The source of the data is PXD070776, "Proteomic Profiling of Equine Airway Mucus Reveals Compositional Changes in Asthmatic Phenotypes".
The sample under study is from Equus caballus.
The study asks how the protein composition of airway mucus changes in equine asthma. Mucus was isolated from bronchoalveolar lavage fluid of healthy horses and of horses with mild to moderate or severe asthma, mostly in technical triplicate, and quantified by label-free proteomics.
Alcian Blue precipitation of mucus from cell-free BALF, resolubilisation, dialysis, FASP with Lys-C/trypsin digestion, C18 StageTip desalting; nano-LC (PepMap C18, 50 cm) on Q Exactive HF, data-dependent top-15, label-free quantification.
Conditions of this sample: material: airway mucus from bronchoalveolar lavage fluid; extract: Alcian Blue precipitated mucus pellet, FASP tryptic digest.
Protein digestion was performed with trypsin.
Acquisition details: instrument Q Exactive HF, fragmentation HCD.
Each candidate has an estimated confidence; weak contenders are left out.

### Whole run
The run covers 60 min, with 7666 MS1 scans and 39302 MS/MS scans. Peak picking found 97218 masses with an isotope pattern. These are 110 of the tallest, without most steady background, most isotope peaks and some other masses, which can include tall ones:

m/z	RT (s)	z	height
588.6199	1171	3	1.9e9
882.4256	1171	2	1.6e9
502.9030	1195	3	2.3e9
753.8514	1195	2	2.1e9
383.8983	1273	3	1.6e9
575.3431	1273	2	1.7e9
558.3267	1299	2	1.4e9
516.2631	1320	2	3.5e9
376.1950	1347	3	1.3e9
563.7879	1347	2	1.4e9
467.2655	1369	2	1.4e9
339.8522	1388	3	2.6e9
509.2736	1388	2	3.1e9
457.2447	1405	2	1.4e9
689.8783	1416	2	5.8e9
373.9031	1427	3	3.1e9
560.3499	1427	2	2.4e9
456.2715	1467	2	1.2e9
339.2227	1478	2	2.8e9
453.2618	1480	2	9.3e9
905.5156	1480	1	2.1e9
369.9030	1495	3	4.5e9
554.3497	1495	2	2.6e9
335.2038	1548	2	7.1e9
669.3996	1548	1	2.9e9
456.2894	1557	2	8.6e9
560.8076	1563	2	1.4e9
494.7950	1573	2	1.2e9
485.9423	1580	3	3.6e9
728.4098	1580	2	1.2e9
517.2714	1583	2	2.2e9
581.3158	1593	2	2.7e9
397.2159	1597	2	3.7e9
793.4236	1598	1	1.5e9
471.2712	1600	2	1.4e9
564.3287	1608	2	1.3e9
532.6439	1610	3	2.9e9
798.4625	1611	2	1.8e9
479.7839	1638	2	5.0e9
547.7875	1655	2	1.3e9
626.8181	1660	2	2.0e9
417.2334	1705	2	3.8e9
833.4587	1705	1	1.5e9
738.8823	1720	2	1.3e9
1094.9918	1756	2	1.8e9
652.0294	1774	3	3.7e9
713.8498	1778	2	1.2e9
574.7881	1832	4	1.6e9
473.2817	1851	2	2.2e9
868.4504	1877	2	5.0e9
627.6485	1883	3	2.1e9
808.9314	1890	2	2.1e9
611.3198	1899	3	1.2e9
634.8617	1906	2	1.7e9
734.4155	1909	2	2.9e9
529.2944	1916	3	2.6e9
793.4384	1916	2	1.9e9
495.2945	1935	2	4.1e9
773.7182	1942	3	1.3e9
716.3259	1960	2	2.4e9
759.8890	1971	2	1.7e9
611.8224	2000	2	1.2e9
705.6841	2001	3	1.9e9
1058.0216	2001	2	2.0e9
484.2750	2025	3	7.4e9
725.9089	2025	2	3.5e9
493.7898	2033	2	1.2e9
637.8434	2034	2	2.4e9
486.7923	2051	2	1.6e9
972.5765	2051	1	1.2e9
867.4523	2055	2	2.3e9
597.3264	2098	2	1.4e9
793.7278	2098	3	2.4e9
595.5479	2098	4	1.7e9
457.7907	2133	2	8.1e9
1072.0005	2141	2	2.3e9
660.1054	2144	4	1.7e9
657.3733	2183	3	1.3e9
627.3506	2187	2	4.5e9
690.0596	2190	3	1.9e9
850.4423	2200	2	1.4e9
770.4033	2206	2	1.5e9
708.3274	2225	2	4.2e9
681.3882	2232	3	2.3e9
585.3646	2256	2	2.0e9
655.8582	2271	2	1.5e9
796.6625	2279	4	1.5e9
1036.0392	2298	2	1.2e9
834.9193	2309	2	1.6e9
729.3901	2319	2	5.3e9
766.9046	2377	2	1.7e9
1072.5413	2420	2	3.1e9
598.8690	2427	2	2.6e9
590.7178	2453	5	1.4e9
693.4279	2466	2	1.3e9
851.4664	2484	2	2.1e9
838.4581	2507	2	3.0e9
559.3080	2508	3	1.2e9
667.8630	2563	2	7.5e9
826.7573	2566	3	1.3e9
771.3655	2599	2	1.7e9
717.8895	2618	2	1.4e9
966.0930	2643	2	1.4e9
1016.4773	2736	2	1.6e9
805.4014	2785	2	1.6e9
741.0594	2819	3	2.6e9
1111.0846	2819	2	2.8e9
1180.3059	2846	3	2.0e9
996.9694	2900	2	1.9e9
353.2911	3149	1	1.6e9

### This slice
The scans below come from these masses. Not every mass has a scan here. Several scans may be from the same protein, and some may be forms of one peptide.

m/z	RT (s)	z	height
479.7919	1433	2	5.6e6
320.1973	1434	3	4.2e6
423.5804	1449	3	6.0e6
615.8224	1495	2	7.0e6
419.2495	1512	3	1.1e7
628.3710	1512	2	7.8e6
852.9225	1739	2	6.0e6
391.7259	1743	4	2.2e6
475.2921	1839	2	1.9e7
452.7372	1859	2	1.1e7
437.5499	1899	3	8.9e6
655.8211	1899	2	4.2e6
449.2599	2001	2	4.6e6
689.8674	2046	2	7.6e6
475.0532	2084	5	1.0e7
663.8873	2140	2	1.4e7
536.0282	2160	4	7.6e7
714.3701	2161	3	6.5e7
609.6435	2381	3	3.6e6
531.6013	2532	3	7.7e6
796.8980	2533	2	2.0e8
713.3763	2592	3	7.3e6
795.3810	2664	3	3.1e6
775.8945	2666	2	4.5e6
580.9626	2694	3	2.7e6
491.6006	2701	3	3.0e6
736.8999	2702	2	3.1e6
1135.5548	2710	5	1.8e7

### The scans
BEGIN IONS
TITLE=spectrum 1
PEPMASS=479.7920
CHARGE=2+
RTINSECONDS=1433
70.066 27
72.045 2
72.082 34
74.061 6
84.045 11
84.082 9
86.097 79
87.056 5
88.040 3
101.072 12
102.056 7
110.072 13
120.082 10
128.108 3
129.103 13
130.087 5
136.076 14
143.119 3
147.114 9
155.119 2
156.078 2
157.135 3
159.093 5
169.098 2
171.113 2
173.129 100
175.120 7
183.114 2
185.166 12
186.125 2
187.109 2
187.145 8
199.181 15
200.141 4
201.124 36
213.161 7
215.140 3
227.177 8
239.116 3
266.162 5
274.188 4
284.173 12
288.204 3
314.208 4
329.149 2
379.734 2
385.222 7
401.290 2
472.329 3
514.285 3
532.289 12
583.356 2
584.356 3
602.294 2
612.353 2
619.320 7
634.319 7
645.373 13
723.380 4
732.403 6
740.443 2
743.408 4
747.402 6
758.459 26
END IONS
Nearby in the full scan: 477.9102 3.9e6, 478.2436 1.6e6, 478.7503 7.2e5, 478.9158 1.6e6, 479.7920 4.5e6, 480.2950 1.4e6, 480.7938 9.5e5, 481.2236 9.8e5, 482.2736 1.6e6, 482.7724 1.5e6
Likeliest peptide: TVLLFTHK
Certainty: very high, 99%
From: AIG1-type G domain-containing protein (A0A3Q2HZS5)
Peak identities: 173.129 is a2 | 86.097 is imm. L/I | 201.124 is b2 | 72.082 is imm. V | 758.459 is y6 | 199.181 is int. LL-CO | 129.103 is y1-H2O | 110.072 is imm. H | 645.373 is y5 | 532.289 is y4 | 284.173 is y2 | 185.166 is int. VL-CO | 120.082 is imm. F | 147.114 is y1 | 84.082 is imm. K-NH3 | 227.177 is int. LL | 213.161 is int. VL | 385.222 is y3 | 74.061 is a1 | 266.162 is y2-H2O | 130.087 is y1-NH3 | 314.208 is b3 | 239.116 is int. TH | 514.285 is y4-H2O | 379.734 is y6²⁺ | 183.114 is b2-H2O | 740.443 is y6-H2O

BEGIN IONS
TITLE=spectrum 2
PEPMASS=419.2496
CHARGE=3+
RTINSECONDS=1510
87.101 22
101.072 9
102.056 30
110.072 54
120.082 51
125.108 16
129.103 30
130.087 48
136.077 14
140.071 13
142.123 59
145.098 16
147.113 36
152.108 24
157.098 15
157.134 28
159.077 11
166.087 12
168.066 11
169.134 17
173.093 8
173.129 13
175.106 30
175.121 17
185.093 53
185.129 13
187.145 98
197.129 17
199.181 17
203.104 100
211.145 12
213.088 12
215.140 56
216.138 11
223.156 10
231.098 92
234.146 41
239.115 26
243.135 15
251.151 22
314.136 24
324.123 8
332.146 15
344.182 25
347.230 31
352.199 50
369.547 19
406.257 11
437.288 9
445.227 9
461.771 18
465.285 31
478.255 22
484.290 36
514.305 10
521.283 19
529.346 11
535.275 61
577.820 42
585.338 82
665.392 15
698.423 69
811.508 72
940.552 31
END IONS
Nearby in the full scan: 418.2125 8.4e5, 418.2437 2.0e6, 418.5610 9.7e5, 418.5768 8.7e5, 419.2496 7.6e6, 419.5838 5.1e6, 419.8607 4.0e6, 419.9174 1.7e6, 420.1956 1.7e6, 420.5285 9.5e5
Likeliest peptide: LTTELITHISK
Certainty: very high, 99%
From: Interferon-induced GTP-binding protein Mx1 (MX1, Q28379)
Peak identities: 187.145 is a2 | 585.338 is y5 | 811.508 is y7 | 698.423 is y6 | 215.140 is b2 | 110.072 is imm. H | 352.199 is int. ITH | 130.087 is y1-NH3 | 234.146 is y2 | 484.290 is y4 | 147.113 is y1 | 347.230 is y3 | 465.285 is int. LITH | 940.552 is y8 | 129.103 is y1-H2O | 102.056 is imm. E | 344.182 is int. TEL | 314.136 is int. TTE-H2O | 461.771 is y8-H2O²⁺ | 197.129 is b2-H2O | 332.146 is int. TTE | 406.257 is y7²⁺ | 216.138 is y2-H2O | 445.227 is b4

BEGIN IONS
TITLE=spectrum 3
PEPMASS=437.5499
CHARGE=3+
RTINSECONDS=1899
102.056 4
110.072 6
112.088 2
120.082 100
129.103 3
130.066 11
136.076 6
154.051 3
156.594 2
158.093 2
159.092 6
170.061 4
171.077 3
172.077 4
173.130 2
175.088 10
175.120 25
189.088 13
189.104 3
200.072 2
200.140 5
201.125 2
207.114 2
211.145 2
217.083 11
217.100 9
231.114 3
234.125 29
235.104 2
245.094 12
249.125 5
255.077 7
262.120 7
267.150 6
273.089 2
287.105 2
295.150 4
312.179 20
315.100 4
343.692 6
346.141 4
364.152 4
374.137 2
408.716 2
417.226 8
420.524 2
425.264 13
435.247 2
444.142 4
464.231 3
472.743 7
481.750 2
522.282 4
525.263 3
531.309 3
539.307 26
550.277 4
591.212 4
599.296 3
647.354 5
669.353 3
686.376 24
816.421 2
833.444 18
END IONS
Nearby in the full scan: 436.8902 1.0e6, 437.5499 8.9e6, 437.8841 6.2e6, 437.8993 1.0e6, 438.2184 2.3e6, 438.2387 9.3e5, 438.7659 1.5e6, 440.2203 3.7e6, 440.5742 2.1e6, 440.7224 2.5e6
Likeliest peptide: NFSEFFNLHR
Certainty: very high, 99%
From: Interferon-induced GTP-binding protein Mx1 (MX1, Q28379)
Peak identities: 120.082 is imm. F | 234.125 is a2 | 539.307 is y4 | 175.120 is y1 | 686.376 is y5 | 312.179 is y2 | 833.444 is y6 | 189.088 is int. SE-CO | 425.264 is y3 | 245.094 is b2-NH3 | 217.083 is int. SE | 417.226 is y6²⁺ | 262.120 is b2 | 472.743 is y7-H2O²⁺ | 343.692 is y5²⁺ | 110.072 is imm. H | 102.056 is imm. E | 346.141 is int. FSE-H2O | 364.152 is int. FSE | 295.150 is y2-NH3 | 522.282 is y4-NH3 | 669.353 is y5-NH3 | 525.263 is y8²⁺ | 156.594 is y2²⁺ | 112.088 is imm. R-NH3 | 816.421 is y6-NH3 | 481.750 is y7²⁺ | 158.093 is y1-NH3 | 408.716 is y6-NH3²⁺

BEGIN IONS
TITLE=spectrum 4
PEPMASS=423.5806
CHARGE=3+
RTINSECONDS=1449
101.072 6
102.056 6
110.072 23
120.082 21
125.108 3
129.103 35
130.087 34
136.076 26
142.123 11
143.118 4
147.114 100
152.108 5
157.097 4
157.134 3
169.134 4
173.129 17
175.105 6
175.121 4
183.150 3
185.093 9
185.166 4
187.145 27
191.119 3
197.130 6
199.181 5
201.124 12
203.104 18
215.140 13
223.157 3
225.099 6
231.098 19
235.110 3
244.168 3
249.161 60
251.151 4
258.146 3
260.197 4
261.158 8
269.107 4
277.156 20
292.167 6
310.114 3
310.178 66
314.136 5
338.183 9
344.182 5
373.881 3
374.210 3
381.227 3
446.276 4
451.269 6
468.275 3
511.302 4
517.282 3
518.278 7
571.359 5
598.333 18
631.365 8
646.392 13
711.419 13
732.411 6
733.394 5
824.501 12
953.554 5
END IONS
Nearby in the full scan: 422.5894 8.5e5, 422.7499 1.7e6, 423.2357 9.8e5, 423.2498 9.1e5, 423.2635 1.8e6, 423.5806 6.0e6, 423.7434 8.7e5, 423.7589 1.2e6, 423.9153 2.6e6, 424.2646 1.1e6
Likeliest peptide: LTTELISHINK
Certainty: very high, 99%
From: a variant or close relative of Interferon-induced GTP-binding protein Mx1 (MX1, Q28379)
Peak identities: 147.114 is y1 | 129.103 is y1-H2O | 130.087 is y1-NH3 | 187.145 is a2 | 110.072 is imm. H | 598.333 is y5 | 215.140 is b2 | 711.419 is y6 | 824.501 is y7 | 338.183 is int. ISH | 261.158 is y2 | 197.130 is b2-H2O | 451.269 is int. LISH | 102.056 is imm. E | 953.554 is y8 | 344.182 is int. TEL | 511.302 is y4 | 468.275 is y8-H2O²⁺

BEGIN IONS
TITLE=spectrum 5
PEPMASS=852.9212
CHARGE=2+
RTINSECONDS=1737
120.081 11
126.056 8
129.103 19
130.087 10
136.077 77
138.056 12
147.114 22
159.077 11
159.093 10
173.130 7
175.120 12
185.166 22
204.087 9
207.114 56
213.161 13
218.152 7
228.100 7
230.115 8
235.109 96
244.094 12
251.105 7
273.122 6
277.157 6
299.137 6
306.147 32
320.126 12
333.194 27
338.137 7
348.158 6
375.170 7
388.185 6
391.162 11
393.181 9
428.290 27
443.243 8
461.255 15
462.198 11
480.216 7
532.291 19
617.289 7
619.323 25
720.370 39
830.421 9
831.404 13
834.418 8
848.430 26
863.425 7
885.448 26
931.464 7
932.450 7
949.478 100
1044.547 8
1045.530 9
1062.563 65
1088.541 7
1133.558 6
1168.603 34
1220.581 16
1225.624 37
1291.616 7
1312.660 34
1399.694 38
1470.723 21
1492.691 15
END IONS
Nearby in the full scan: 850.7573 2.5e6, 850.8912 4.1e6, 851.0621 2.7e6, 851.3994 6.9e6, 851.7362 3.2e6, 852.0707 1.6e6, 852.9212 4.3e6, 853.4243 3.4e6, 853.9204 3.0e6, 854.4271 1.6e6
Likeliest peptide: YAASSYLTLSPAM(ox)WK
Certainty: very high, 99%
From: Ig-like domain-containing protein (LOC100630636, A0A9L0RPN8)
Peak identities: 949.478 is y8 | 235.109 is b2 | 136.077 is imm. Y | 1062.563 is y9 | 207.114 is a2 | 1399.694 is y12 | 1225.624 is b12 | 1312.660 is y11 | 306.147 is b3 | 333.194 is y2 | 848.430 is y7 | 147.114 is y1 | 1470.723 is y13 | 129.103 is y1-H2O | 831.404 is y7-NH3 | 320.126 is int. SSY-H2O | 159.077 is int. AS | 462.198 is b5-H2O | 159.093 is imm. W | 130.087 is y1-NH3 | 1045.530 is y9-NH3 | 830.421 is y7-H2O | 393.181 is b4 | 230.115 is int. AAS | 1044.547 is y9-H2O | 251.105 is int. SY | 932.450 is y8-NH3 | 338.137 is int. SSY | 480.216 is b5 | 931.464 is y8-H2O | 375.170 is b4-H2O | 277.157 is int. YL

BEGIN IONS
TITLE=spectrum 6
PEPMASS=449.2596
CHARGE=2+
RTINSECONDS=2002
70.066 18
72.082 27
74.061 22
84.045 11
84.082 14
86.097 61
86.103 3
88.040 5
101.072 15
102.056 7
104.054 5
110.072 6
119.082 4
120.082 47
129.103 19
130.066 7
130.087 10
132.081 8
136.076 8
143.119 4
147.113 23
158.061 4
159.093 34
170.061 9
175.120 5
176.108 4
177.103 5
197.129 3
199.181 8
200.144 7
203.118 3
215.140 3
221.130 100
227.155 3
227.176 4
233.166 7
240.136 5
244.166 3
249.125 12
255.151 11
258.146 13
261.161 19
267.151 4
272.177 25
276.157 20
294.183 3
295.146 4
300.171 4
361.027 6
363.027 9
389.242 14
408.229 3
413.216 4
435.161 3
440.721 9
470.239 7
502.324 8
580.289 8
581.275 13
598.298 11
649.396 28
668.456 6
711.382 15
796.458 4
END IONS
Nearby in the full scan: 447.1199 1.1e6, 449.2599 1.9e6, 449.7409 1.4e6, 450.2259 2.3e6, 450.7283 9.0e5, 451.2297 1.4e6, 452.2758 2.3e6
Likeliest peptide: TFFLIEK
Certainty: very high, 99%
From: a variant or close relative of Interferon-induced GTP-binding protein Mx1 (MX1, Q28379)
Peak identities: 221.130 is a2 | 86.097 is imm. L/I | 120.082 is imm. F | 649.396 is y5 | 147.113 is y1 | 74.061 is a1 | 276.157 is y2 | 129.103 is y1-H2O | 261.161 is int. FL | 84.082 is imm. K-NH3 | 389.242 is y3 | 258.146 is y2-H2O | 249.125 is b2 | 84.045 is imm. E-H2O | 130.087 is y1-NH3 | 199.181 is int. LI-CO | 502.324 is y4 | 233.166 is int. FL-CO | 102.056 is imm. E | 267.151 is int. FF-CO | 227.176 is int. LI | 295.146 is int. FF | 796.458 is y6 | 408.229 is int. FFL

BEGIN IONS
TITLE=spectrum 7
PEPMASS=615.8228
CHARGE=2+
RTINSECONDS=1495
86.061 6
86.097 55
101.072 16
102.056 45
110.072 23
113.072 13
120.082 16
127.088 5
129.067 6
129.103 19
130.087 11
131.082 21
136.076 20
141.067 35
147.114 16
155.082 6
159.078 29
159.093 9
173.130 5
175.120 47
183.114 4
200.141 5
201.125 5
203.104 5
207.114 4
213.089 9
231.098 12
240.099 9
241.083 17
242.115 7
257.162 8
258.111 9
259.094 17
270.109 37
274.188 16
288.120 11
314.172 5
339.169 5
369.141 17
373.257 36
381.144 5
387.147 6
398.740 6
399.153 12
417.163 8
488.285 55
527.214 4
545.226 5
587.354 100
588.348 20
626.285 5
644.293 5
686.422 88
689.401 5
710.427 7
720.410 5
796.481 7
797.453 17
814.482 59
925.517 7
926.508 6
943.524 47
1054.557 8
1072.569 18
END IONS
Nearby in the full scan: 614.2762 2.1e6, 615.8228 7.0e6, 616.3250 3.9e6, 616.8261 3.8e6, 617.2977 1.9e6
Likeliest peptide: GTEEQVVDVVR
Certainty: very high, 99%
From: Interferon-induced GTP-binding protein Mx1 (MX1, Q28379)
Peak identities: 587.354 is y5 | 686.422 is y6 | 814.482 is y7 | 488.285 is y4 | 943.524 is y8 | 175.120 is y1 | 102.056 is imm. E | 270.109 is b3-H2O | 373.257 is y3 | 141.067 is b2-H2O | 159.078 is b2 | 131.082 is a2 | 1072.569 is y9 | 797.453 is y7-NH3 | 259.094 is int. EE | 241.083 is int. EE-H2O | 274.188 is y2 | 101.072 is imm. Q | 399.153 is b4-H2O | 231.098 is int. TE | 288.120 is b3 | 258.111 is int. EQ | 213.089 is int. TE-H2O | 240.099 is int. EQ-H2O | 257.162 is y2-NH3 | 417.163 is b4 | 1054.557 is y9-H2O | 925.517 is y8-H2O | 398.740 is y7-H2O²⁺ | 314.172 is int. VVD | 203.104 is int. TE-CO | 545.226 is b5 | 644.293 is b6 | 626.285 is b6-H2O | 527.214 is b5-H2O

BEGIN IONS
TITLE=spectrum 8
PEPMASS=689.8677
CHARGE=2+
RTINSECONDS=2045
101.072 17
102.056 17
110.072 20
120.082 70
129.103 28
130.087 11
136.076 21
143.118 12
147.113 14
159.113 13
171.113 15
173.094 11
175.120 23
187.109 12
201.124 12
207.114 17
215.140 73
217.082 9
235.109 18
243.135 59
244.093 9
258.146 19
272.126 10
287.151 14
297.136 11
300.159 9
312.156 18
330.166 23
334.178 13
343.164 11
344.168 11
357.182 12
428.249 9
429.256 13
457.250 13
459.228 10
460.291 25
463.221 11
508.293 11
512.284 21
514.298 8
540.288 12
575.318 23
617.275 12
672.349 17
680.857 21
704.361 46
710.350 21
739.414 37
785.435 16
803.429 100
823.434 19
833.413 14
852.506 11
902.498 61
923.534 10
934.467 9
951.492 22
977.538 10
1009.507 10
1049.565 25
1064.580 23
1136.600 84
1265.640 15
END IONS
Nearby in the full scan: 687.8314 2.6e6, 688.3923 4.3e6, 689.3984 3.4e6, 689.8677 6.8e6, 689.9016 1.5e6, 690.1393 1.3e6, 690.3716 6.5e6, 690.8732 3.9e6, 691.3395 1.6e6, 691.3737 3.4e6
Likeliest peptide: IESFVVEDIATR
Certainty: very high, 99%
From: Antiviral innate immune response receptor RIG-I (RIGI, A0A9L0TQS8)
Peak identities: 803.429 is y7 | 1136.600 is y10 | 215.140 is a2 | 120.082 is imm. F | 902.498 is y8 | 243.135 is b2 | 704.361 is y6 | 1049.565 is y9 | 460.291 is y4 | 575.318 is y5 | 175.120 is y1 | 330.166 is b3 | 680.857 is p-H2O²⁺ | 235.109 is int. SF | 312.156 is b3-H2O | 207.114 is int. SF-CO | 102.056 is imm. E | 1265.640 is y11 | 334.178 is int. SFV | 344.168 is y6-NH3²⁺ | 173.094 is int. AT | 463.221 is int. ESFV | 459.228 is b4-H2O | 300.159 is int. DIA | 217.082 is int. ES

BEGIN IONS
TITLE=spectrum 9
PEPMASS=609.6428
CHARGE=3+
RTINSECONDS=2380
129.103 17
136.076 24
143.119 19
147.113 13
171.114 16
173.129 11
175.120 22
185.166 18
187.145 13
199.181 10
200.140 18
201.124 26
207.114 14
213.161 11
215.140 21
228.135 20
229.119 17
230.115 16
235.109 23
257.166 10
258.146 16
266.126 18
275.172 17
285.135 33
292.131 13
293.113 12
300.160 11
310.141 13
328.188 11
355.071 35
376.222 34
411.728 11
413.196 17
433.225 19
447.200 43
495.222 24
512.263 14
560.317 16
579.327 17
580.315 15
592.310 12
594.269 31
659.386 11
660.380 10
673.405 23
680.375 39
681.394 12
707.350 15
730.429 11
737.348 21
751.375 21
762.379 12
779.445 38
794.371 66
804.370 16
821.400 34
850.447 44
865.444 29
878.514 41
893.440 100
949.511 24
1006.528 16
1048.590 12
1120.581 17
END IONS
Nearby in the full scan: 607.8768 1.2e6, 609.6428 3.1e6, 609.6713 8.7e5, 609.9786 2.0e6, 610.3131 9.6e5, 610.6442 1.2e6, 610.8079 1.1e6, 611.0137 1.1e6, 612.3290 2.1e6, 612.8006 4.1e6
Likeliest peptide: LEDHLEGVINIFHQY
Certainty: very high, 99%
From: Protein S100 (S100A12, F6Z230)
Peak identities: 893.440 is b8 | 794.371 is b7 | 447.200 is y3 | 821.400 is y6 | 594.269 is y4 | 865.444 is a8 | 136.076 is imm. Y | 495.222 is b4 | 737.348 is b6 | 215.140 is a2 | 413.196 is int. FHQ | 1006.528 is b9 | 804.370 is y6-NH3 | 707.350 is y5 | 512.263 is int. NIFH | 292.131 is y2-H2O | 310.141 is y2 | 293.113 is y2-NH3

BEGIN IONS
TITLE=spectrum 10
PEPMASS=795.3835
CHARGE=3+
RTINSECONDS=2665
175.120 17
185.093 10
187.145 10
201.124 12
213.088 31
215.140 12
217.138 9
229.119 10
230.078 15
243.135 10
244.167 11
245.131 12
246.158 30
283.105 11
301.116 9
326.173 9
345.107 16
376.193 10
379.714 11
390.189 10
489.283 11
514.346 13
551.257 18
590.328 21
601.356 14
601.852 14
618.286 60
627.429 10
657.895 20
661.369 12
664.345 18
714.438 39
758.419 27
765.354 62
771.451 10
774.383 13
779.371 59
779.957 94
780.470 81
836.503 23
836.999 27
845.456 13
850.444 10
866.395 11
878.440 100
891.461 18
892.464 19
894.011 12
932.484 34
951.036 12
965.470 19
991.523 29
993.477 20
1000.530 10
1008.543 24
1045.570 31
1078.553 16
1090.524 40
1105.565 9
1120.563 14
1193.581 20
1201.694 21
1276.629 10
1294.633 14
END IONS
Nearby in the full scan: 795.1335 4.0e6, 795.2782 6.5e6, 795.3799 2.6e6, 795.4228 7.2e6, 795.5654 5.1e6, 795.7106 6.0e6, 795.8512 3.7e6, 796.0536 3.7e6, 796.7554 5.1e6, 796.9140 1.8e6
Likeliest peptide: WAGWHLDVIDTPDLFGAEDAR
Certainty: very high, 99%
From: AIG1-type G domain-containing protein (A0A3Q2HZS5)
Peak identities: 878.440 is y8 | 765.354 is y7 | 618.286 is y6 | 1090.524 is y10 | 246.158 is y2 | 993.477 is y9 | 1193.581 is b10 | 965.470 is b8 | 175.120 is y1 | 1078.553 is b9 | 1294.633 is b11 | 866.395 is b7 | 376.193 is b6²⁺ | 1276.629 is b11-H2O | 326.173 is int. PDL

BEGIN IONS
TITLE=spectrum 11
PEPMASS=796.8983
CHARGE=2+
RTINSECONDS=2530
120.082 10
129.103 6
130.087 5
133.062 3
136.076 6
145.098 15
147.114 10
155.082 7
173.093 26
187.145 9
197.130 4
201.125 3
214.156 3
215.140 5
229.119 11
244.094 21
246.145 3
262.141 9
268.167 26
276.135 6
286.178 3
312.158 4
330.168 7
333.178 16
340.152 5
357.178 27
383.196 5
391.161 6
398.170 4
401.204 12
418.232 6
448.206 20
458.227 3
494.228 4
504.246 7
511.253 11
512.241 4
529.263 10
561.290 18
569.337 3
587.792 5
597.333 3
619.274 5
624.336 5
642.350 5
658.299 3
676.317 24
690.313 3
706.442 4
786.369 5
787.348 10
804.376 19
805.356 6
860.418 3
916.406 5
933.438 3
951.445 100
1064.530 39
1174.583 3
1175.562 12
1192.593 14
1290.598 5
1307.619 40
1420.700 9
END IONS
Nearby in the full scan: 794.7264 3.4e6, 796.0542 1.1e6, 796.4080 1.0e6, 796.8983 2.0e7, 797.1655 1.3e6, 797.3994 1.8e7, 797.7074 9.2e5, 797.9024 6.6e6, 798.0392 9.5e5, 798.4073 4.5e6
Likeliest peptide: ATIDQIFQDLDADK
Certainty: very high, 99%
From: Protein S100 (S100A12, F6Z230)
Peak identities: 951.445 is y8 | 1307.619 is y11 | 1064.530 is y9 | 357.178 is int. IDQ | 173.093 is b2 | 268.167 is b3-H2O | 676.317 is y6 | 244.094 is int. DQ | 448.206 is y4 | 804.376 is y7 | 561.290 is y5 | 333.178 is y3 | 145.098 is a2 | 1192.593 is y10 | 1175.562 is y10-NH3 | 401.204 is b4 | 511.253 is b5-H2O | 229.119 is int. ID | 787.348 is y7-NH3 | 120.082 is imm. F | 147.114 is y1 | 529.263 is b5 | 262.141 is y2 | 187.145 is int. TI-CO | 1420.700 is y12 | 504.246 is int. DQIF | 155.082 is b2-H2O | 330.168 is int. TID | 391.161 is int. FQD | 276.135 is int. FQ | 129.103 is y1-H2O | 642.350 is b6 | 1290.598 is y11-NH3 | 624.336 is b6-H2O | 130.087 is y1-NH3 | 786.369 is y7-H2O | 215.140 is int. TI | 587.792 is y10-H2O²⁺ | 383.196 is b4-H2O | 512.241 is b5-NH3 | 197.130 is int. TI-H2O | 312.158 is int. TID-H2O | 458.227 is int. TIDQ | 201.125 is int. ID-CO | 286.178 is b3 | 933.438 is y8-H2O | 1174.583 is y10-H2O

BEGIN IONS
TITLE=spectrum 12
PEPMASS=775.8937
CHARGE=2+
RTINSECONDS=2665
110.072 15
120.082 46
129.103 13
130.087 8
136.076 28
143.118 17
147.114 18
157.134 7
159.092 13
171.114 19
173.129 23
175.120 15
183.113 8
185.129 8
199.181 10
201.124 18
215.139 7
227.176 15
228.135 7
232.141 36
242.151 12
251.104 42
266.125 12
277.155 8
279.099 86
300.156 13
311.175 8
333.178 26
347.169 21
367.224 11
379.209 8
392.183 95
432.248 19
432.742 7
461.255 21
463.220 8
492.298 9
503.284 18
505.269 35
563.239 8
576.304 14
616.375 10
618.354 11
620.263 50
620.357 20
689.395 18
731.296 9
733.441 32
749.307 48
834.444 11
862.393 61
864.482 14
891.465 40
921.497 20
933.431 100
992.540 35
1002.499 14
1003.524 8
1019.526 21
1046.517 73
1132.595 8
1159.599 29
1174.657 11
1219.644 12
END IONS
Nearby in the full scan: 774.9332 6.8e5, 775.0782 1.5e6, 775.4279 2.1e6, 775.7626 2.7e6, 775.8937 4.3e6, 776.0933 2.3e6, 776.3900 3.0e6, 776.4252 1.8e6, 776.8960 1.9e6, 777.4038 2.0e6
Likeliest peptide: DYLLLALEGTDDGR
Certainty: very high, 99%
From: Adipocyte plasma membrane-associated protein (APMAP, F7CSZ7)
Peak identities: 933.431 is y9 | 392.183 is b3 | 279.099 is b2 | 1046.517 is y10 | 862.393 is y8 | 620.263 is y6 | 749.307 is y7 | 251.104 is a2 | 232.141 is y2 | 505.269 is b4 | 1159.599 is y11 | 136.076 is imm. Y | 347.169 is y3 | 689.395 is b6 | 175.120 is y1 | 227.176 is int. LL | 300.156 is int. LEG | 618.354 is b5 | 199.181 is int. LL-CO | 731.296 is y7-H2O | 277.155 is int. YL | 563.239 is y5 | 185.129 is int. LA | 157.134 is int. LA-CO

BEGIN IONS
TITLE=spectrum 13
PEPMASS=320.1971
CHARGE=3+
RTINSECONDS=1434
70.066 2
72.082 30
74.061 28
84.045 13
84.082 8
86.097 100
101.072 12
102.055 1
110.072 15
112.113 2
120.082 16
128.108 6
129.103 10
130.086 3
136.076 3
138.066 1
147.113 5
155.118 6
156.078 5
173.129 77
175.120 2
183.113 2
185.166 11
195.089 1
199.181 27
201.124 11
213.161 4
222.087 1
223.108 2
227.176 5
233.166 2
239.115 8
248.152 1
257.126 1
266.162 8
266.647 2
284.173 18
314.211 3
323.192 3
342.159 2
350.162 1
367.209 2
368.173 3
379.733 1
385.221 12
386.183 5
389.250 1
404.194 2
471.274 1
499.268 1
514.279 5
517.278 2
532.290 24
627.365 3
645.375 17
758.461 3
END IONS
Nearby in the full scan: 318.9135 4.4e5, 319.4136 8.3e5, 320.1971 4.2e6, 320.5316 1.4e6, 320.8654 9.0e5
Same neutral mass as scan 1, at another charge and at about the same time. Recurring here: scan 1's b3, y1, y2, y3, y4, y5, y6 and y6²⁺.
Likeliest peptide: TVLLFTHK
Certainty: very high, 99%
From: AIG1-type G domain-containing protein (A0A3Q2HZS5)
Peak identities: 86.097 is imm. L/I | 173.129 is a2 | 72.082 is imm. V | 74.061 is y1²⁺ | 199.181 is int. LL-CO | 532.290 is y4 | 284.173 is y2 | 645.375 is y5 | 120.082 is imm. F | 110.072 is imm. H | 385.221 is y3 | 185.166 is int. VL-CO | 201.124 is b2 | 129.103 is y1-H2O | 84.082 is imm. K-NH3 | 266.162 is y2-H2O | 239.115 is int. TH | 227.176 is int. LL | 514.279 is y4-H2O | 386.183 is int. FTH | 147.113 is y1 | 213.161 is int. VL | 627.365 is y5-H2O | 368.173 is int. FTH-H2O | 323.192 is y5²⁺ | 130.086 is y1-NH3 | 314.211 is b3 | 758.461 is y6 | 266.647 is y4²⁺ | 183.113 is b2-H2O | 367.209 is y3-H2O | 499.268 is int. LFTH | 379.733 is y6²⁺

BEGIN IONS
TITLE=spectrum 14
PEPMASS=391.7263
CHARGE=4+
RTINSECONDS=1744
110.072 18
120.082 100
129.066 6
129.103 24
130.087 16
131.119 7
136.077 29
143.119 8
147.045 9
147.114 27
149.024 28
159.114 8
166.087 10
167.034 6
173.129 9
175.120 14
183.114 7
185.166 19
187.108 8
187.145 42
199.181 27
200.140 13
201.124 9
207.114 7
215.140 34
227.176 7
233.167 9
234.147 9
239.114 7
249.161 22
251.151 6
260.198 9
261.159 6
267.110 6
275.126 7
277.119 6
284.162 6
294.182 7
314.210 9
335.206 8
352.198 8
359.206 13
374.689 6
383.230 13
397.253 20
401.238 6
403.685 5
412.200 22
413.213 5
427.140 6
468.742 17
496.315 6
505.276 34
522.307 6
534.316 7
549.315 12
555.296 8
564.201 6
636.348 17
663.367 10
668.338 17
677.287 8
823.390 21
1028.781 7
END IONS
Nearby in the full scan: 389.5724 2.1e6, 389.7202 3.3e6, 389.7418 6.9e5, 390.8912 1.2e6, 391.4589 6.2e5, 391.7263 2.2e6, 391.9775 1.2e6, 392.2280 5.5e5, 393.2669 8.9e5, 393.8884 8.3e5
Likeliest peptide: TLVSLLIC(cam)EHHLK selected as M+1
Certainty: very high, 99%
From: Antiviral innate immune response receptor RIG-I (RIGI, A0A9L0TQS8)
Peak identities: 187.145 is a2 | 215.140 is b2 | 147.114 is y1 | 129.103 is y1-H2O | 412.200 is y6²⁺ | 823.390 is y6 | 397.253 is y3 | 110.072 is imm. H | 468.742 is y7²⁺ | 130.087 is y1-NH3 | 383.230 is b4-H2O | 663.367 is y5 | 314.210 is b3 | 260.198 is y2 | 534.316 is y4 | 564.201 is int. C(cam)EHH | 427.140 is int. C(cam)EH | 496.315 is b5-H2O | 401.238 is b4 | 403.685 is y6-NH3²⁺

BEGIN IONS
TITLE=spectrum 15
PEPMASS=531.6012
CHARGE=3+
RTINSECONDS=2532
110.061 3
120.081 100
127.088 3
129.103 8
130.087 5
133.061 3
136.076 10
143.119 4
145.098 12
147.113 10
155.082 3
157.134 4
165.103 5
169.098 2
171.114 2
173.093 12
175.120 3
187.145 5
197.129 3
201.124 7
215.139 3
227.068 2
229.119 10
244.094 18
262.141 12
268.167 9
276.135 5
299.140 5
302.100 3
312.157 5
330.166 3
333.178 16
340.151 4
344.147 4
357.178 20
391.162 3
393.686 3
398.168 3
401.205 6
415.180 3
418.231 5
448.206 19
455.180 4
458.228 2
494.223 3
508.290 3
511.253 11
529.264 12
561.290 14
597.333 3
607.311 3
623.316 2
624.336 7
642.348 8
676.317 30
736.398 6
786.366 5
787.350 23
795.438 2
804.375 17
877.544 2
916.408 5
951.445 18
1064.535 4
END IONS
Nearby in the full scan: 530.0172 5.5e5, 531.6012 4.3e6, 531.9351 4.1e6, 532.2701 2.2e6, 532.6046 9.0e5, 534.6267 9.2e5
The same neutral mass as scan 11, at another charge and at about the same time. The peaks in common include that scan's y2, y3, y4, y5, y6, y7, y8 and y9.
Likeliest peptide: ATIDQIFQDLDADK
Certainty: very high, 99%
From: Protein S100 (S100A12, F6Z230)
Peak identities: 120.081 is imm. F | 676.317 is y6 | 787.350 is y7-NH3 | 357.178 is int. IDQ | 448.206 is y4 | 244.094 is int. DQ | 951.445 is y8 | 804.375 is y7 | 333.178 is y3 | 561.290 is y5 | 173.093 is b2 | 262.141 is y2 | 145.098 is a2 | 529.264 is b5 | 511.253 is b5-H2O | 229.119 is int. ID | 147.113 is y1 | 268.167 is b3-H2O | 642.348 is b6 | 129.103 is y1-H2O | 624.336 is b6-H2O | 201.124 is int. ID-CO | 401.205 is b4 | 786.366 is y7-H2O | 276.135 is int. FQ | 187.145 is int. TI-CO | 312.157 is int. TID-H2O | 130.087 is y1-NH3 | 344.147 is int. DLD | 1064.535 is y9 | 391.162 is int. FQD | 215.139 is int. TI | 393.686 is y7-H2O²⁺ | 197.129 is int. TI-H2O | 330.166 is int. TID | 302.100 is int. DAD | 155.082 is b2-H2O | 458.228 is int. TIDQ

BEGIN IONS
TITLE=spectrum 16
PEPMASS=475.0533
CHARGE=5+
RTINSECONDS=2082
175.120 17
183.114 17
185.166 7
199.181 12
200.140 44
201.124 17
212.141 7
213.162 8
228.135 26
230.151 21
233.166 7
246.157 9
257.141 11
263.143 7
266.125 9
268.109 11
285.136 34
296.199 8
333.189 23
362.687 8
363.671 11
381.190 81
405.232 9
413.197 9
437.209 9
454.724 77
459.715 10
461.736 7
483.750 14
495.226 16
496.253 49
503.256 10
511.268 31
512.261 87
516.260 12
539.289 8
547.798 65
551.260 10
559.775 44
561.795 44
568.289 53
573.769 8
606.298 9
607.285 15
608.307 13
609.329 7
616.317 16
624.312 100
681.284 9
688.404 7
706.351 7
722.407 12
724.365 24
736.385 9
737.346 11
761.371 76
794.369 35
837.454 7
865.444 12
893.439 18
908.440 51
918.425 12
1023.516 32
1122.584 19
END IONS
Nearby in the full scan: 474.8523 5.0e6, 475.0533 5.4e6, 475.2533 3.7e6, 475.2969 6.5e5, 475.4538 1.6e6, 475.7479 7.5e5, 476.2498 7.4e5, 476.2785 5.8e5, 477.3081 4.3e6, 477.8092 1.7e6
Likeliest peptide: TKLEDHLEGVINIFHQYSAR selected as M+1
Certainty: very high, 99%
From: Protein S100 (S100A12, F6Z230)
Peak identities: 624.312 is y5 | 512.261 is b9²⁺ | 381.190 is y6²⁺ | 454.724 is y7²⁺ | 761.371 is y6 | 568.289 is y9²⁺ | 908.440 is y7 | 496.253 is y4 | 559.775 is y9-NH3²⁺ | 561.795 is b10²⁺ | 200.140 is int. IN-CO | 285.136 is int. FH | 1023.516 is b9 | 511.268 is y8²⁺ | 228.135 is int. IN | 724.365 is b6 | 333.189 is y3 | 230.151 is b2 | 1122.584 is b10 | 175.120 is y1 | 616.317 is y10-NH3²⁺ | 607.285 is y5-NH3 | 483.750 is b8²⁺ | 257.141 is int. FH-CO | 503.256 is b9-H2O²⁺ | 266.125 is int. HQ | 413.197 is int. FHQ | 606.298 is y5-H2O | 246.157 is y2 | 362.687 is b6²⁺ | 213.162 is int. VI | 185.166 is int. VI-CO | 837.454 is b7 | 212.141 is b2-H2O | 609.329 is b11-H2O²⁺ | 706.351 is b6-H2O

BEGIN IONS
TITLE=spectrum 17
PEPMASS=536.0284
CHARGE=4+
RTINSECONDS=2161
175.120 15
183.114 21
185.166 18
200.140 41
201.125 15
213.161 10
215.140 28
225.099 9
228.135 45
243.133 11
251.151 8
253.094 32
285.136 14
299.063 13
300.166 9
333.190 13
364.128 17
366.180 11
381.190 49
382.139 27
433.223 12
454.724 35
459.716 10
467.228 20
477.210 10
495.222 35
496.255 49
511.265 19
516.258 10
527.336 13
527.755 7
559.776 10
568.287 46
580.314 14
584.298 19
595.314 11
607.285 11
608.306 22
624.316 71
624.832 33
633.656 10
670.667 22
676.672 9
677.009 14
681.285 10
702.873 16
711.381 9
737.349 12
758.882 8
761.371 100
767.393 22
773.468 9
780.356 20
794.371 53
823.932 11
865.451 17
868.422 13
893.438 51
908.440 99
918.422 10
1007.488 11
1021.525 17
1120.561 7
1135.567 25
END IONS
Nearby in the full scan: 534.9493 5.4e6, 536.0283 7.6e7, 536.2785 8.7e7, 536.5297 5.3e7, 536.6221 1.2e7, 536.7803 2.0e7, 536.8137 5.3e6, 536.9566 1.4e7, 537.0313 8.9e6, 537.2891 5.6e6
Against scan 9, the neutral mass is about 314.18 Da heavier. Shared peaks include that scan's b4, b6, b7 and b8. Moved by the same mass: that scan's y2 to 624.316 (y5 here), y3 to 761.371 (y6 here), y4 to 908.440 (y7 here), y5 to 1021.525 (y8 here), y6 to 1135.567 (y9 here).
Likeliest peptide: LEDHLEGVINIFHQYSAR
Certainty: very high, 99%
From: Protein S100 (S100A12, F6Z230)
Peak identities: 761.371 is y6 | 908.440 is y7 | 624.316 is y5 | 794.371 is b7 | 893.438 is b8 | 496.255 is y4 | 381.190 is y6²⁺ | 568.287 is y9²⁺ | 228.135 is int. IN | 200.140 is int. IN-CO | 454.724 is y7²⁺ | 495.222 is b4 | 624.832 is y10²⁺ | 253.094 is int. DH | 215.140 is a2 | 382.139 is int. EDH | 1135.567 is y9 | 767.393 is y13²⁺ | 608.306 is b5 | 467.228 is a4 | 511.265 is y8²⁺ | 185.166 is int. VI-CO | 1021.525 is y8 | 364.128 is int. EDH-H2O | 702.873 is y12²⁺ | 175.120 is y1 | 580.314 is a5 | 285.136 is int. FH | 677.009 is y17³⁺ isotope | 333.190 is y3 | 737.349 is b6 | 366.180 is int. DHL | 243.133 is b2 | 607.285 is y5-NH3 | 595.314 is y15³⁺ | 823.932 is y14²⁺ | 559.776 is y9-NH3²⁺ | 213.161 is int. VI | 633.656 is y16³⁺ | 477.210 is b4-H2O | 225.099 is int. DH-CO | 676.672 is y17³⁺ | 251.151 is int. HL | 758.882 is y13-NH3²⁺ | 1120.561 is b10

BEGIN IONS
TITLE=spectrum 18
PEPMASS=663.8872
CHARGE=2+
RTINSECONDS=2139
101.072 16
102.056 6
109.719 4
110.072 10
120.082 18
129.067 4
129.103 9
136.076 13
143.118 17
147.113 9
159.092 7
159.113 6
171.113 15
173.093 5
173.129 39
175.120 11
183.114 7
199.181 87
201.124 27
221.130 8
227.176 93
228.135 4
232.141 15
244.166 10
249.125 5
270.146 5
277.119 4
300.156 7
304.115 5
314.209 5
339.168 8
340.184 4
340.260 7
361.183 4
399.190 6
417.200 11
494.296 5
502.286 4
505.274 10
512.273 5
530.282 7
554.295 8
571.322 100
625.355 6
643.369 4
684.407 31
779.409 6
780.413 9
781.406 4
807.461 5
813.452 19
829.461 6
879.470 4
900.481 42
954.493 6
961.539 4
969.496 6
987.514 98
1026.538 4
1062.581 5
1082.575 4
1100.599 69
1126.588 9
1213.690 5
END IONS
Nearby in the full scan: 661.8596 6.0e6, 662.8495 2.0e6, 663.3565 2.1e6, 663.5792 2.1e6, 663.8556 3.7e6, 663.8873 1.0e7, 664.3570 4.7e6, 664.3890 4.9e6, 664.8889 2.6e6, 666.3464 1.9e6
Likeliest peptide: LLLSSEIPIEGR
Certainty: very high, 99%
From: Adipocyte plasma membrane-associated protein (APMAP, F7CSZ7)
Peak identities: 571.322 is y5 | 987.514 is y9 | 227.176 is b2 | 199.181 is a2 | 1100.599 is y10 | 900.481 is y8 | 173.129 is int. LS-CO | 684.407 is y6 | 201.124 is int. LS | 813.452 is y7 | 232.141 is y2 | 417.200 is int. LSSE | 175.120 is y1 | 554.295 is y5-NH3 | 340.260 is b3 | 300.156 is int. IEG | 183.114 is int. LS-H2O | 625.355 is b6-H2O | 102.056 is imm. E | 969.496 is y9-H2O | 304.115 is int. SSE | 314.209 is int. LLS | 1213.690 is y11 | 361.183 is y3 | 643.369 is b6

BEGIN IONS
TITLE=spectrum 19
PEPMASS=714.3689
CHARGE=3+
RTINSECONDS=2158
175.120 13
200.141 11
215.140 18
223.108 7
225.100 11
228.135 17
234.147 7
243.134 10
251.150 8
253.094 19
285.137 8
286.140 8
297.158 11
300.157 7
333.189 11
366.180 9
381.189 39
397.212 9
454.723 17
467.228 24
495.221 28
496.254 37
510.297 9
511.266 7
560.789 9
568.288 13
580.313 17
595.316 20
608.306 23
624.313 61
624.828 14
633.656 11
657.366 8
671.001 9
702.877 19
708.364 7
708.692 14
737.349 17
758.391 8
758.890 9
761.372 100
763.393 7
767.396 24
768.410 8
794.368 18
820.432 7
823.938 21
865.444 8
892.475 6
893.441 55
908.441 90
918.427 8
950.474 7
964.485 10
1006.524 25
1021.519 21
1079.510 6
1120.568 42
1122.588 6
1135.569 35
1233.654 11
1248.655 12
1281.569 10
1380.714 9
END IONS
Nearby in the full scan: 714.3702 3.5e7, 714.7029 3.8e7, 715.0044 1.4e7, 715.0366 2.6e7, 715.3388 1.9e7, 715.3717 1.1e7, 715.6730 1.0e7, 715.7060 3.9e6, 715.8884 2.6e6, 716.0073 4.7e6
The same neutral mass as scan 17, at another charge and at about the same time. The peaks in common include that scan's y9, y9²⁺, y10²⁺, y12²⁺, y13²⁺, y14²⁺, y15³⁺ and y16³⁺.
Likeliest peptide: LEDHLEGVINIFHQYSAR
Certainty: very high, 99%
From: Protein S100 (S100A12, F6Z230)
Peak identities: 761.372 is y6 | 908.441 is y7 | 624.313 is y5 | 893.441 is b8 | 1120.568 is b10 | 381.189 is y6²⁺ | 496.254 is y4 | 1135.569 is y9 | 495.221 is b4 | 1006.524 is b9 | 767.396 is y13²⁺ | 467.228 is a4 | 608.306 is b5 | 1021.519 is y8 | 823.938 is y14²⁺ | 595.316 is y15³⁺ | 253.094 is int. DH | 702.877 is y12²⁺ | 215.140 is a2 | 794.368 is b7 | 580.313 is a5 | 454.723 is y7²⁺ | 228.135 is int. IN | 737.349 is b6 | 708.692 is p-NH3³⁺ | 624.828 is y10²⁺ | 175.120 is y1 | 568.288 is y9²⁺ | 1248.655 is y10 | 1233.654 is b11 | 333.189 is y3 | 225.100 is int. DH-CO | 200.141 is int. IN-CO | 633.656 is y16³⁺ | 243.134 is b2 | 758.890 is y13-NH3²⁺ | 366.180 is int. DHL | 560.789 is b10²⁺ | 1380.714 is b12 | 286.140 is int. EGV | 251.150 is int. HL | 865.444 is a8 | 285.137 is int. FH | 758.391 is y13-H2O²⁺ | 300.157 is int. LEG | 708.364 is p-H2O³⁺ | 511.266 is y8²⁺ | 892.475 is y15²⁺
Likely interfering peptide: YSTTPAQLDSDGSYFLYSK/3 at m/z 715.00, with 234.147 is y2 | 397.212 is y3 | 510.297 is y4 | 657.366 is y5 | 820.432 is y6 | 964.485 is y8 | 1079.510 is y9 | 1281.569 is y11

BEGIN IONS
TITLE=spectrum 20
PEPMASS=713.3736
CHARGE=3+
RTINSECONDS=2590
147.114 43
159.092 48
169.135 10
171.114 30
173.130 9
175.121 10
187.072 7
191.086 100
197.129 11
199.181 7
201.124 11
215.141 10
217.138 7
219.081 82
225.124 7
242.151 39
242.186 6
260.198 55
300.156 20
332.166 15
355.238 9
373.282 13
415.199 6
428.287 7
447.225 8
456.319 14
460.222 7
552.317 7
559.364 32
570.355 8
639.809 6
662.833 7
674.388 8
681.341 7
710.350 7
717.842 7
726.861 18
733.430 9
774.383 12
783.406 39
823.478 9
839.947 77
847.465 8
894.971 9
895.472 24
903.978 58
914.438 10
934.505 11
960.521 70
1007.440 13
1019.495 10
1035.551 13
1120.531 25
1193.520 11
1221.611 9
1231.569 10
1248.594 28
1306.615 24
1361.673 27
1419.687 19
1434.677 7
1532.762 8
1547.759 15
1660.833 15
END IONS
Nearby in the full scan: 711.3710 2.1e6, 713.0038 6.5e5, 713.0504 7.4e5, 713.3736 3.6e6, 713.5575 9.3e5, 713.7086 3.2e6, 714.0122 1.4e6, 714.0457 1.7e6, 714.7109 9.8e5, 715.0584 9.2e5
Likeliest peptide: SMLQLLQDRDTYDWLLK
Certainty: very high, 99%
From: Interferon-induced GTP-binding protein Mx1 (MX1, Q28379)
Peak identities: 191.086 is a2 | 219.081 is b2 | 839.947 is y13²⁺ | 960.521 is y15²⁺ | 903.978 is y14²⁺ | 260.198 is y2 | 159.092 is imm. W | 147.114 is y1 | 783.406 is y12²⁺ | 242.151 is int. LQ | 559.364 is y4 | 895.472 is y14-NH3²⁺ | 726.861 is y11²⁺ | 332.166 is b3 | 373.282 is y3 | 894.971 is y14-H2O²⁺ | 355.238 is int. LQL | 674.388 is y5 | 460.222 is b4 | 662.833 is y10²⁺ | 415.199 is int. DWL | 242.186 is y2-H2O

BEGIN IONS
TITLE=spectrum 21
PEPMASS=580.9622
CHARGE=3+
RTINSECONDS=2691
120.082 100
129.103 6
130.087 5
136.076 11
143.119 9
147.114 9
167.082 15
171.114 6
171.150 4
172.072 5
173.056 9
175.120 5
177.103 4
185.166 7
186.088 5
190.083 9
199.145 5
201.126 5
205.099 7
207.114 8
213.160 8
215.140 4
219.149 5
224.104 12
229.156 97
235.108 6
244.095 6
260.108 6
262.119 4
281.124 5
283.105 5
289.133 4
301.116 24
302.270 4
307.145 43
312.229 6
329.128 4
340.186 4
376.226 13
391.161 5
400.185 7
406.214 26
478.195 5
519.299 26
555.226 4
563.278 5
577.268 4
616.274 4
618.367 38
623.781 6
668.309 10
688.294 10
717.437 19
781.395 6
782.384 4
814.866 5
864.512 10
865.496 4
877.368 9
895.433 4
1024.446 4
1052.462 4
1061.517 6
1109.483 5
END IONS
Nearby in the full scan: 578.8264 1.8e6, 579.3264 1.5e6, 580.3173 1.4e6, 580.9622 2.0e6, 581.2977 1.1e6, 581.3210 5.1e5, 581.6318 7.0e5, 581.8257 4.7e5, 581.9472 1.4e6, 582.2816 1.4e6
Likeliest peptide: DGQVSFNEFVVLVC(cam)K
Certainty: very high, 99%
From: Protein S100 (S100A12, F6Z230)
Peak identities: 120.082 is imm. F | 307.145 is y2 | 618.367 is y5 | 406.214 is y3 | 519.299 is y4 | 301.116 is b3 | 717.437 is y6 | 864.512 is y7 | 147.114 is y1 | 877.368 is b8 | 173.056 is b2 | 207.114 is int. SF-CO | 213.160 is int. VL | 185.166 is int. VL-CO | 400.185 is b4 | 312.229 is int. VVL | 244.095 is int. NE | 129.103 is y1-H2O | 235.108 is int. SF | 260.108 is int. VC(cam) | 283.105 is b3-H2O | 478.195 is int. SFNE | 186.088 is int. GQ | 199.145 is int. VV | 391.161 is int. FNE | 130.087 is y1-NH3 | 1024.446 is b9 | 289.133 is y2-H2O | 616.274 is b6-H2O | 262.119 is int. FN | 171.150 is int. VV-CO

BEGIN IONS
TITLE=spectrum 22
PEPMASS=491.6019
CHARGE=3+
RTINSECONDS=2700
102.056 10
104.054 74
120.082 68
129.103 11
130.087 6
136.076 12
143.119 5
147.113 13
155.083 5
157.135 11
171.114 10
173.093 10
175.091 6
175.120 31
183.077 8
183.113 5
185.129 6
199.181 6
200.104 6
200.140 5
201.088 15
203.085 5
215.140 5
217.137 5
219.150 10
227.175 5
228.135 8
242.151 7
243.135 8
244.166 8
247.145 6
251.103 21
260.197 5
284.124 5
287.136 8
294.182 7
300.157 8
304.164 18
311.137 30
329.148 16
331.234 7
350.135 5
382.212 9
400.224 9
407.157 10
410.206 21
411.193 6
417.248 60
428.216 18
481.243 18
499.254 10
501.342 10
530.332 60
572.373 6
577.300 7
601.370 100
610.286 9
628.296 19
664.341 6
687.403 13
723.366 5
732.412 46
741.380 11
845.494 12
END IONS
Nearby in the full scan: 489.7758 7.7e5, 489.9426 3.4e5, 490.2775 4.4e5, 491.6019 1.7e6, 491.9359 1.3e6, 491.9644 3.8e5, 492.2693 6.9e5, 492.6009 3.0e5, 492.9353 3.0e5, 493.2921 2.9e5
Likeliest peptide: EAQVAELMALLER
Certainty: very high, 99%
From: AIG1-type G domain-containing protein (A0A3Q2HZS5)
Peak identities: 601.370 is y5 | 104.054 is imm. M | 417.248 is y3 | 530.332 is y4 | 732.412 is y6 | 175.120 is y1 | 311.137 is b3-H2O | 410.206 is b4-H2O | 628.296 is b6 | 304.164 is y2 | 481.243 is b5-H2O | 428.216 is b4 | 329.148 is b3 | 201.088 is b2 | 845.494 is y7 | 157.135 is int. AL-CO | 741.380 is b7 | 499.254 is b5 | 173.093 is a2 | 102.056 is a1 | 171.114 is int. VA | 610.286 is b6-H2O | 400.224 is y3-NH3 | 243.135 is int. EL | 300.157 is int. VAE | 183.077 is b2-H2O | 287.136 is y2-NH3 | 228.135 is int. QV | 175.091 is int. MA-CO | 185.129 is int. AL | 200.104 is int. AQ | 199.181 is int. LL-CO | 411.193 is b4-NH3 | 215.140 is int. EL-CO | 143.119 is int. VA-CO | 200.140 is int. QV-CO | 203.085 is int. MA | 723.366 is b7-H2O | 227.175 is int. LL

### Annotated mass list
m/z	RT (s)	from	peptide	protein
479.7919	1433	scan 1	TVLLFTHK	AIG1-type G domain-containing protein (A0A3Q2HZS5)
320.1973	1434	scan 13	TVLLFTHK	AIG1-type G domain-containing protein (A0A3Q2HZS5)
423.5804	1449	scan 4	LTTELISHINK	a variant or close relative of MX1
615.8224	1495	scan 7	GTEEQVVDVVR	MX1
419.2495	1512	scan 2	LTTELITHISK	MX1
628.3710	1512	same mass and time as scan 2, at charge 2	LTTELITHISK	MX1
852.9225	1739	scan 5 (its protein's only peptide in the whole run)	YAASSYLTLSPAM(ox)WK	Ig-like domain-containing protein (A0A9L0RPN8) (rests on one peptide)
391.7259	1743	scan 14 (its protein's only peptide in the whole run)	TLVSLLIC(cam)EHHLK selected as M+1	RIGI (rests on one peptide)
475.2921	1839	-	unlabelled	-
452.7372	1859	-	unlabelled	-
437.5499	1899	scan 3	NFSEFFNLHR	MX1
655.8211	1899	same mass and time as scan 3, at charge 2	NFSEFFNLHR	MX1
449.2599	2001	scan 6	TFFLIEK	a variant or close relative of MX1
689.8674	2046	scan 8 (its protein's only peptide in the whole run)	IESFVVEDIATR	RIGI (rests on one peptide)
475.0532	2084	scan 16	TKLEDHLEGVINIFHQYSAR selected as M+1	S100A12
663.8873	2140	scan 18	LLLSSEIPIEGR	APMAP
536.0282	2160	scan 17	LEDHLEGVINIFHQYSAR	S100A12
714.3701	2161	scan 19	LEDHLEGVINIFHQYSAR	S100A12
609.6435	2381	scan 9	LEDHLEGVINIFHQY	S100A12
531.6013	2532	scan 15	ATIDQIFQDLDADK	S100A12
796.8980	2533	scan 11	ATIDQIFQDLDADK	S100A12
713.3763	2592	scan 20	SMLQLLQDRDTYDWLLK	MX1
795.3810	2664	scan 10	WAGWHLDVIDTPDLFGAEDAR	AIG1-type G domain-containing protein (A0A3Q2HZS5)
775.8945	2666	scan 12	DYLLLALEGTDDGR	APMAP
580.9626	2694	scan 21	DGQVSFNEFVVLVC(cam)K	S100A12
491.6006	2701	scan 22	EAQVAELMALLER	AIG1-type G domain-containing protein (A0A3Q2HZS5)
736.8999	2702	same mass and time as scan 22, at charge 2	EAQVAELMALLER	AIG1-type G domain-containing protein (A0A3Q2HZS5)
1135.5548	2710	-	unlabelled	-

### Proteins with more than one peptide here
- Scans 1, 10, 13 and 22: 3 peptides of AIG1-type G domain-containing protein (A0A3Q2HZS5). These scans cover residues 152-172, 226-233 and 277-289 of its 385 residues.
- Scans 2, 3, 4, 6, 7 and 20: 6 peptides of Interferon-induced GTP-binding protein Mx1 (MX1, Q28379) or of its close relatives.
- Scans 8 and 14: 2 peptides of Antiviral innate immune response receptor RIG-I (RIGI, A0A9L0TQS8). These scans cover residues 362-374 and 985-996 of its 1021 residues.
- Scans 9, 11, 15, 16, 17, 19 and 21: 5 peptides of Protein S100 (S100A12, F6Z230). These scans cover residues 2-21 and 52-80 of its 114 residues.
- Scans 12 and 18: 2 peptides of Adipocyte plasma membrane-associated protein (APMAP, F7CSZ7). These scans cover residues 180-191 and 221-234 of its 412 residues.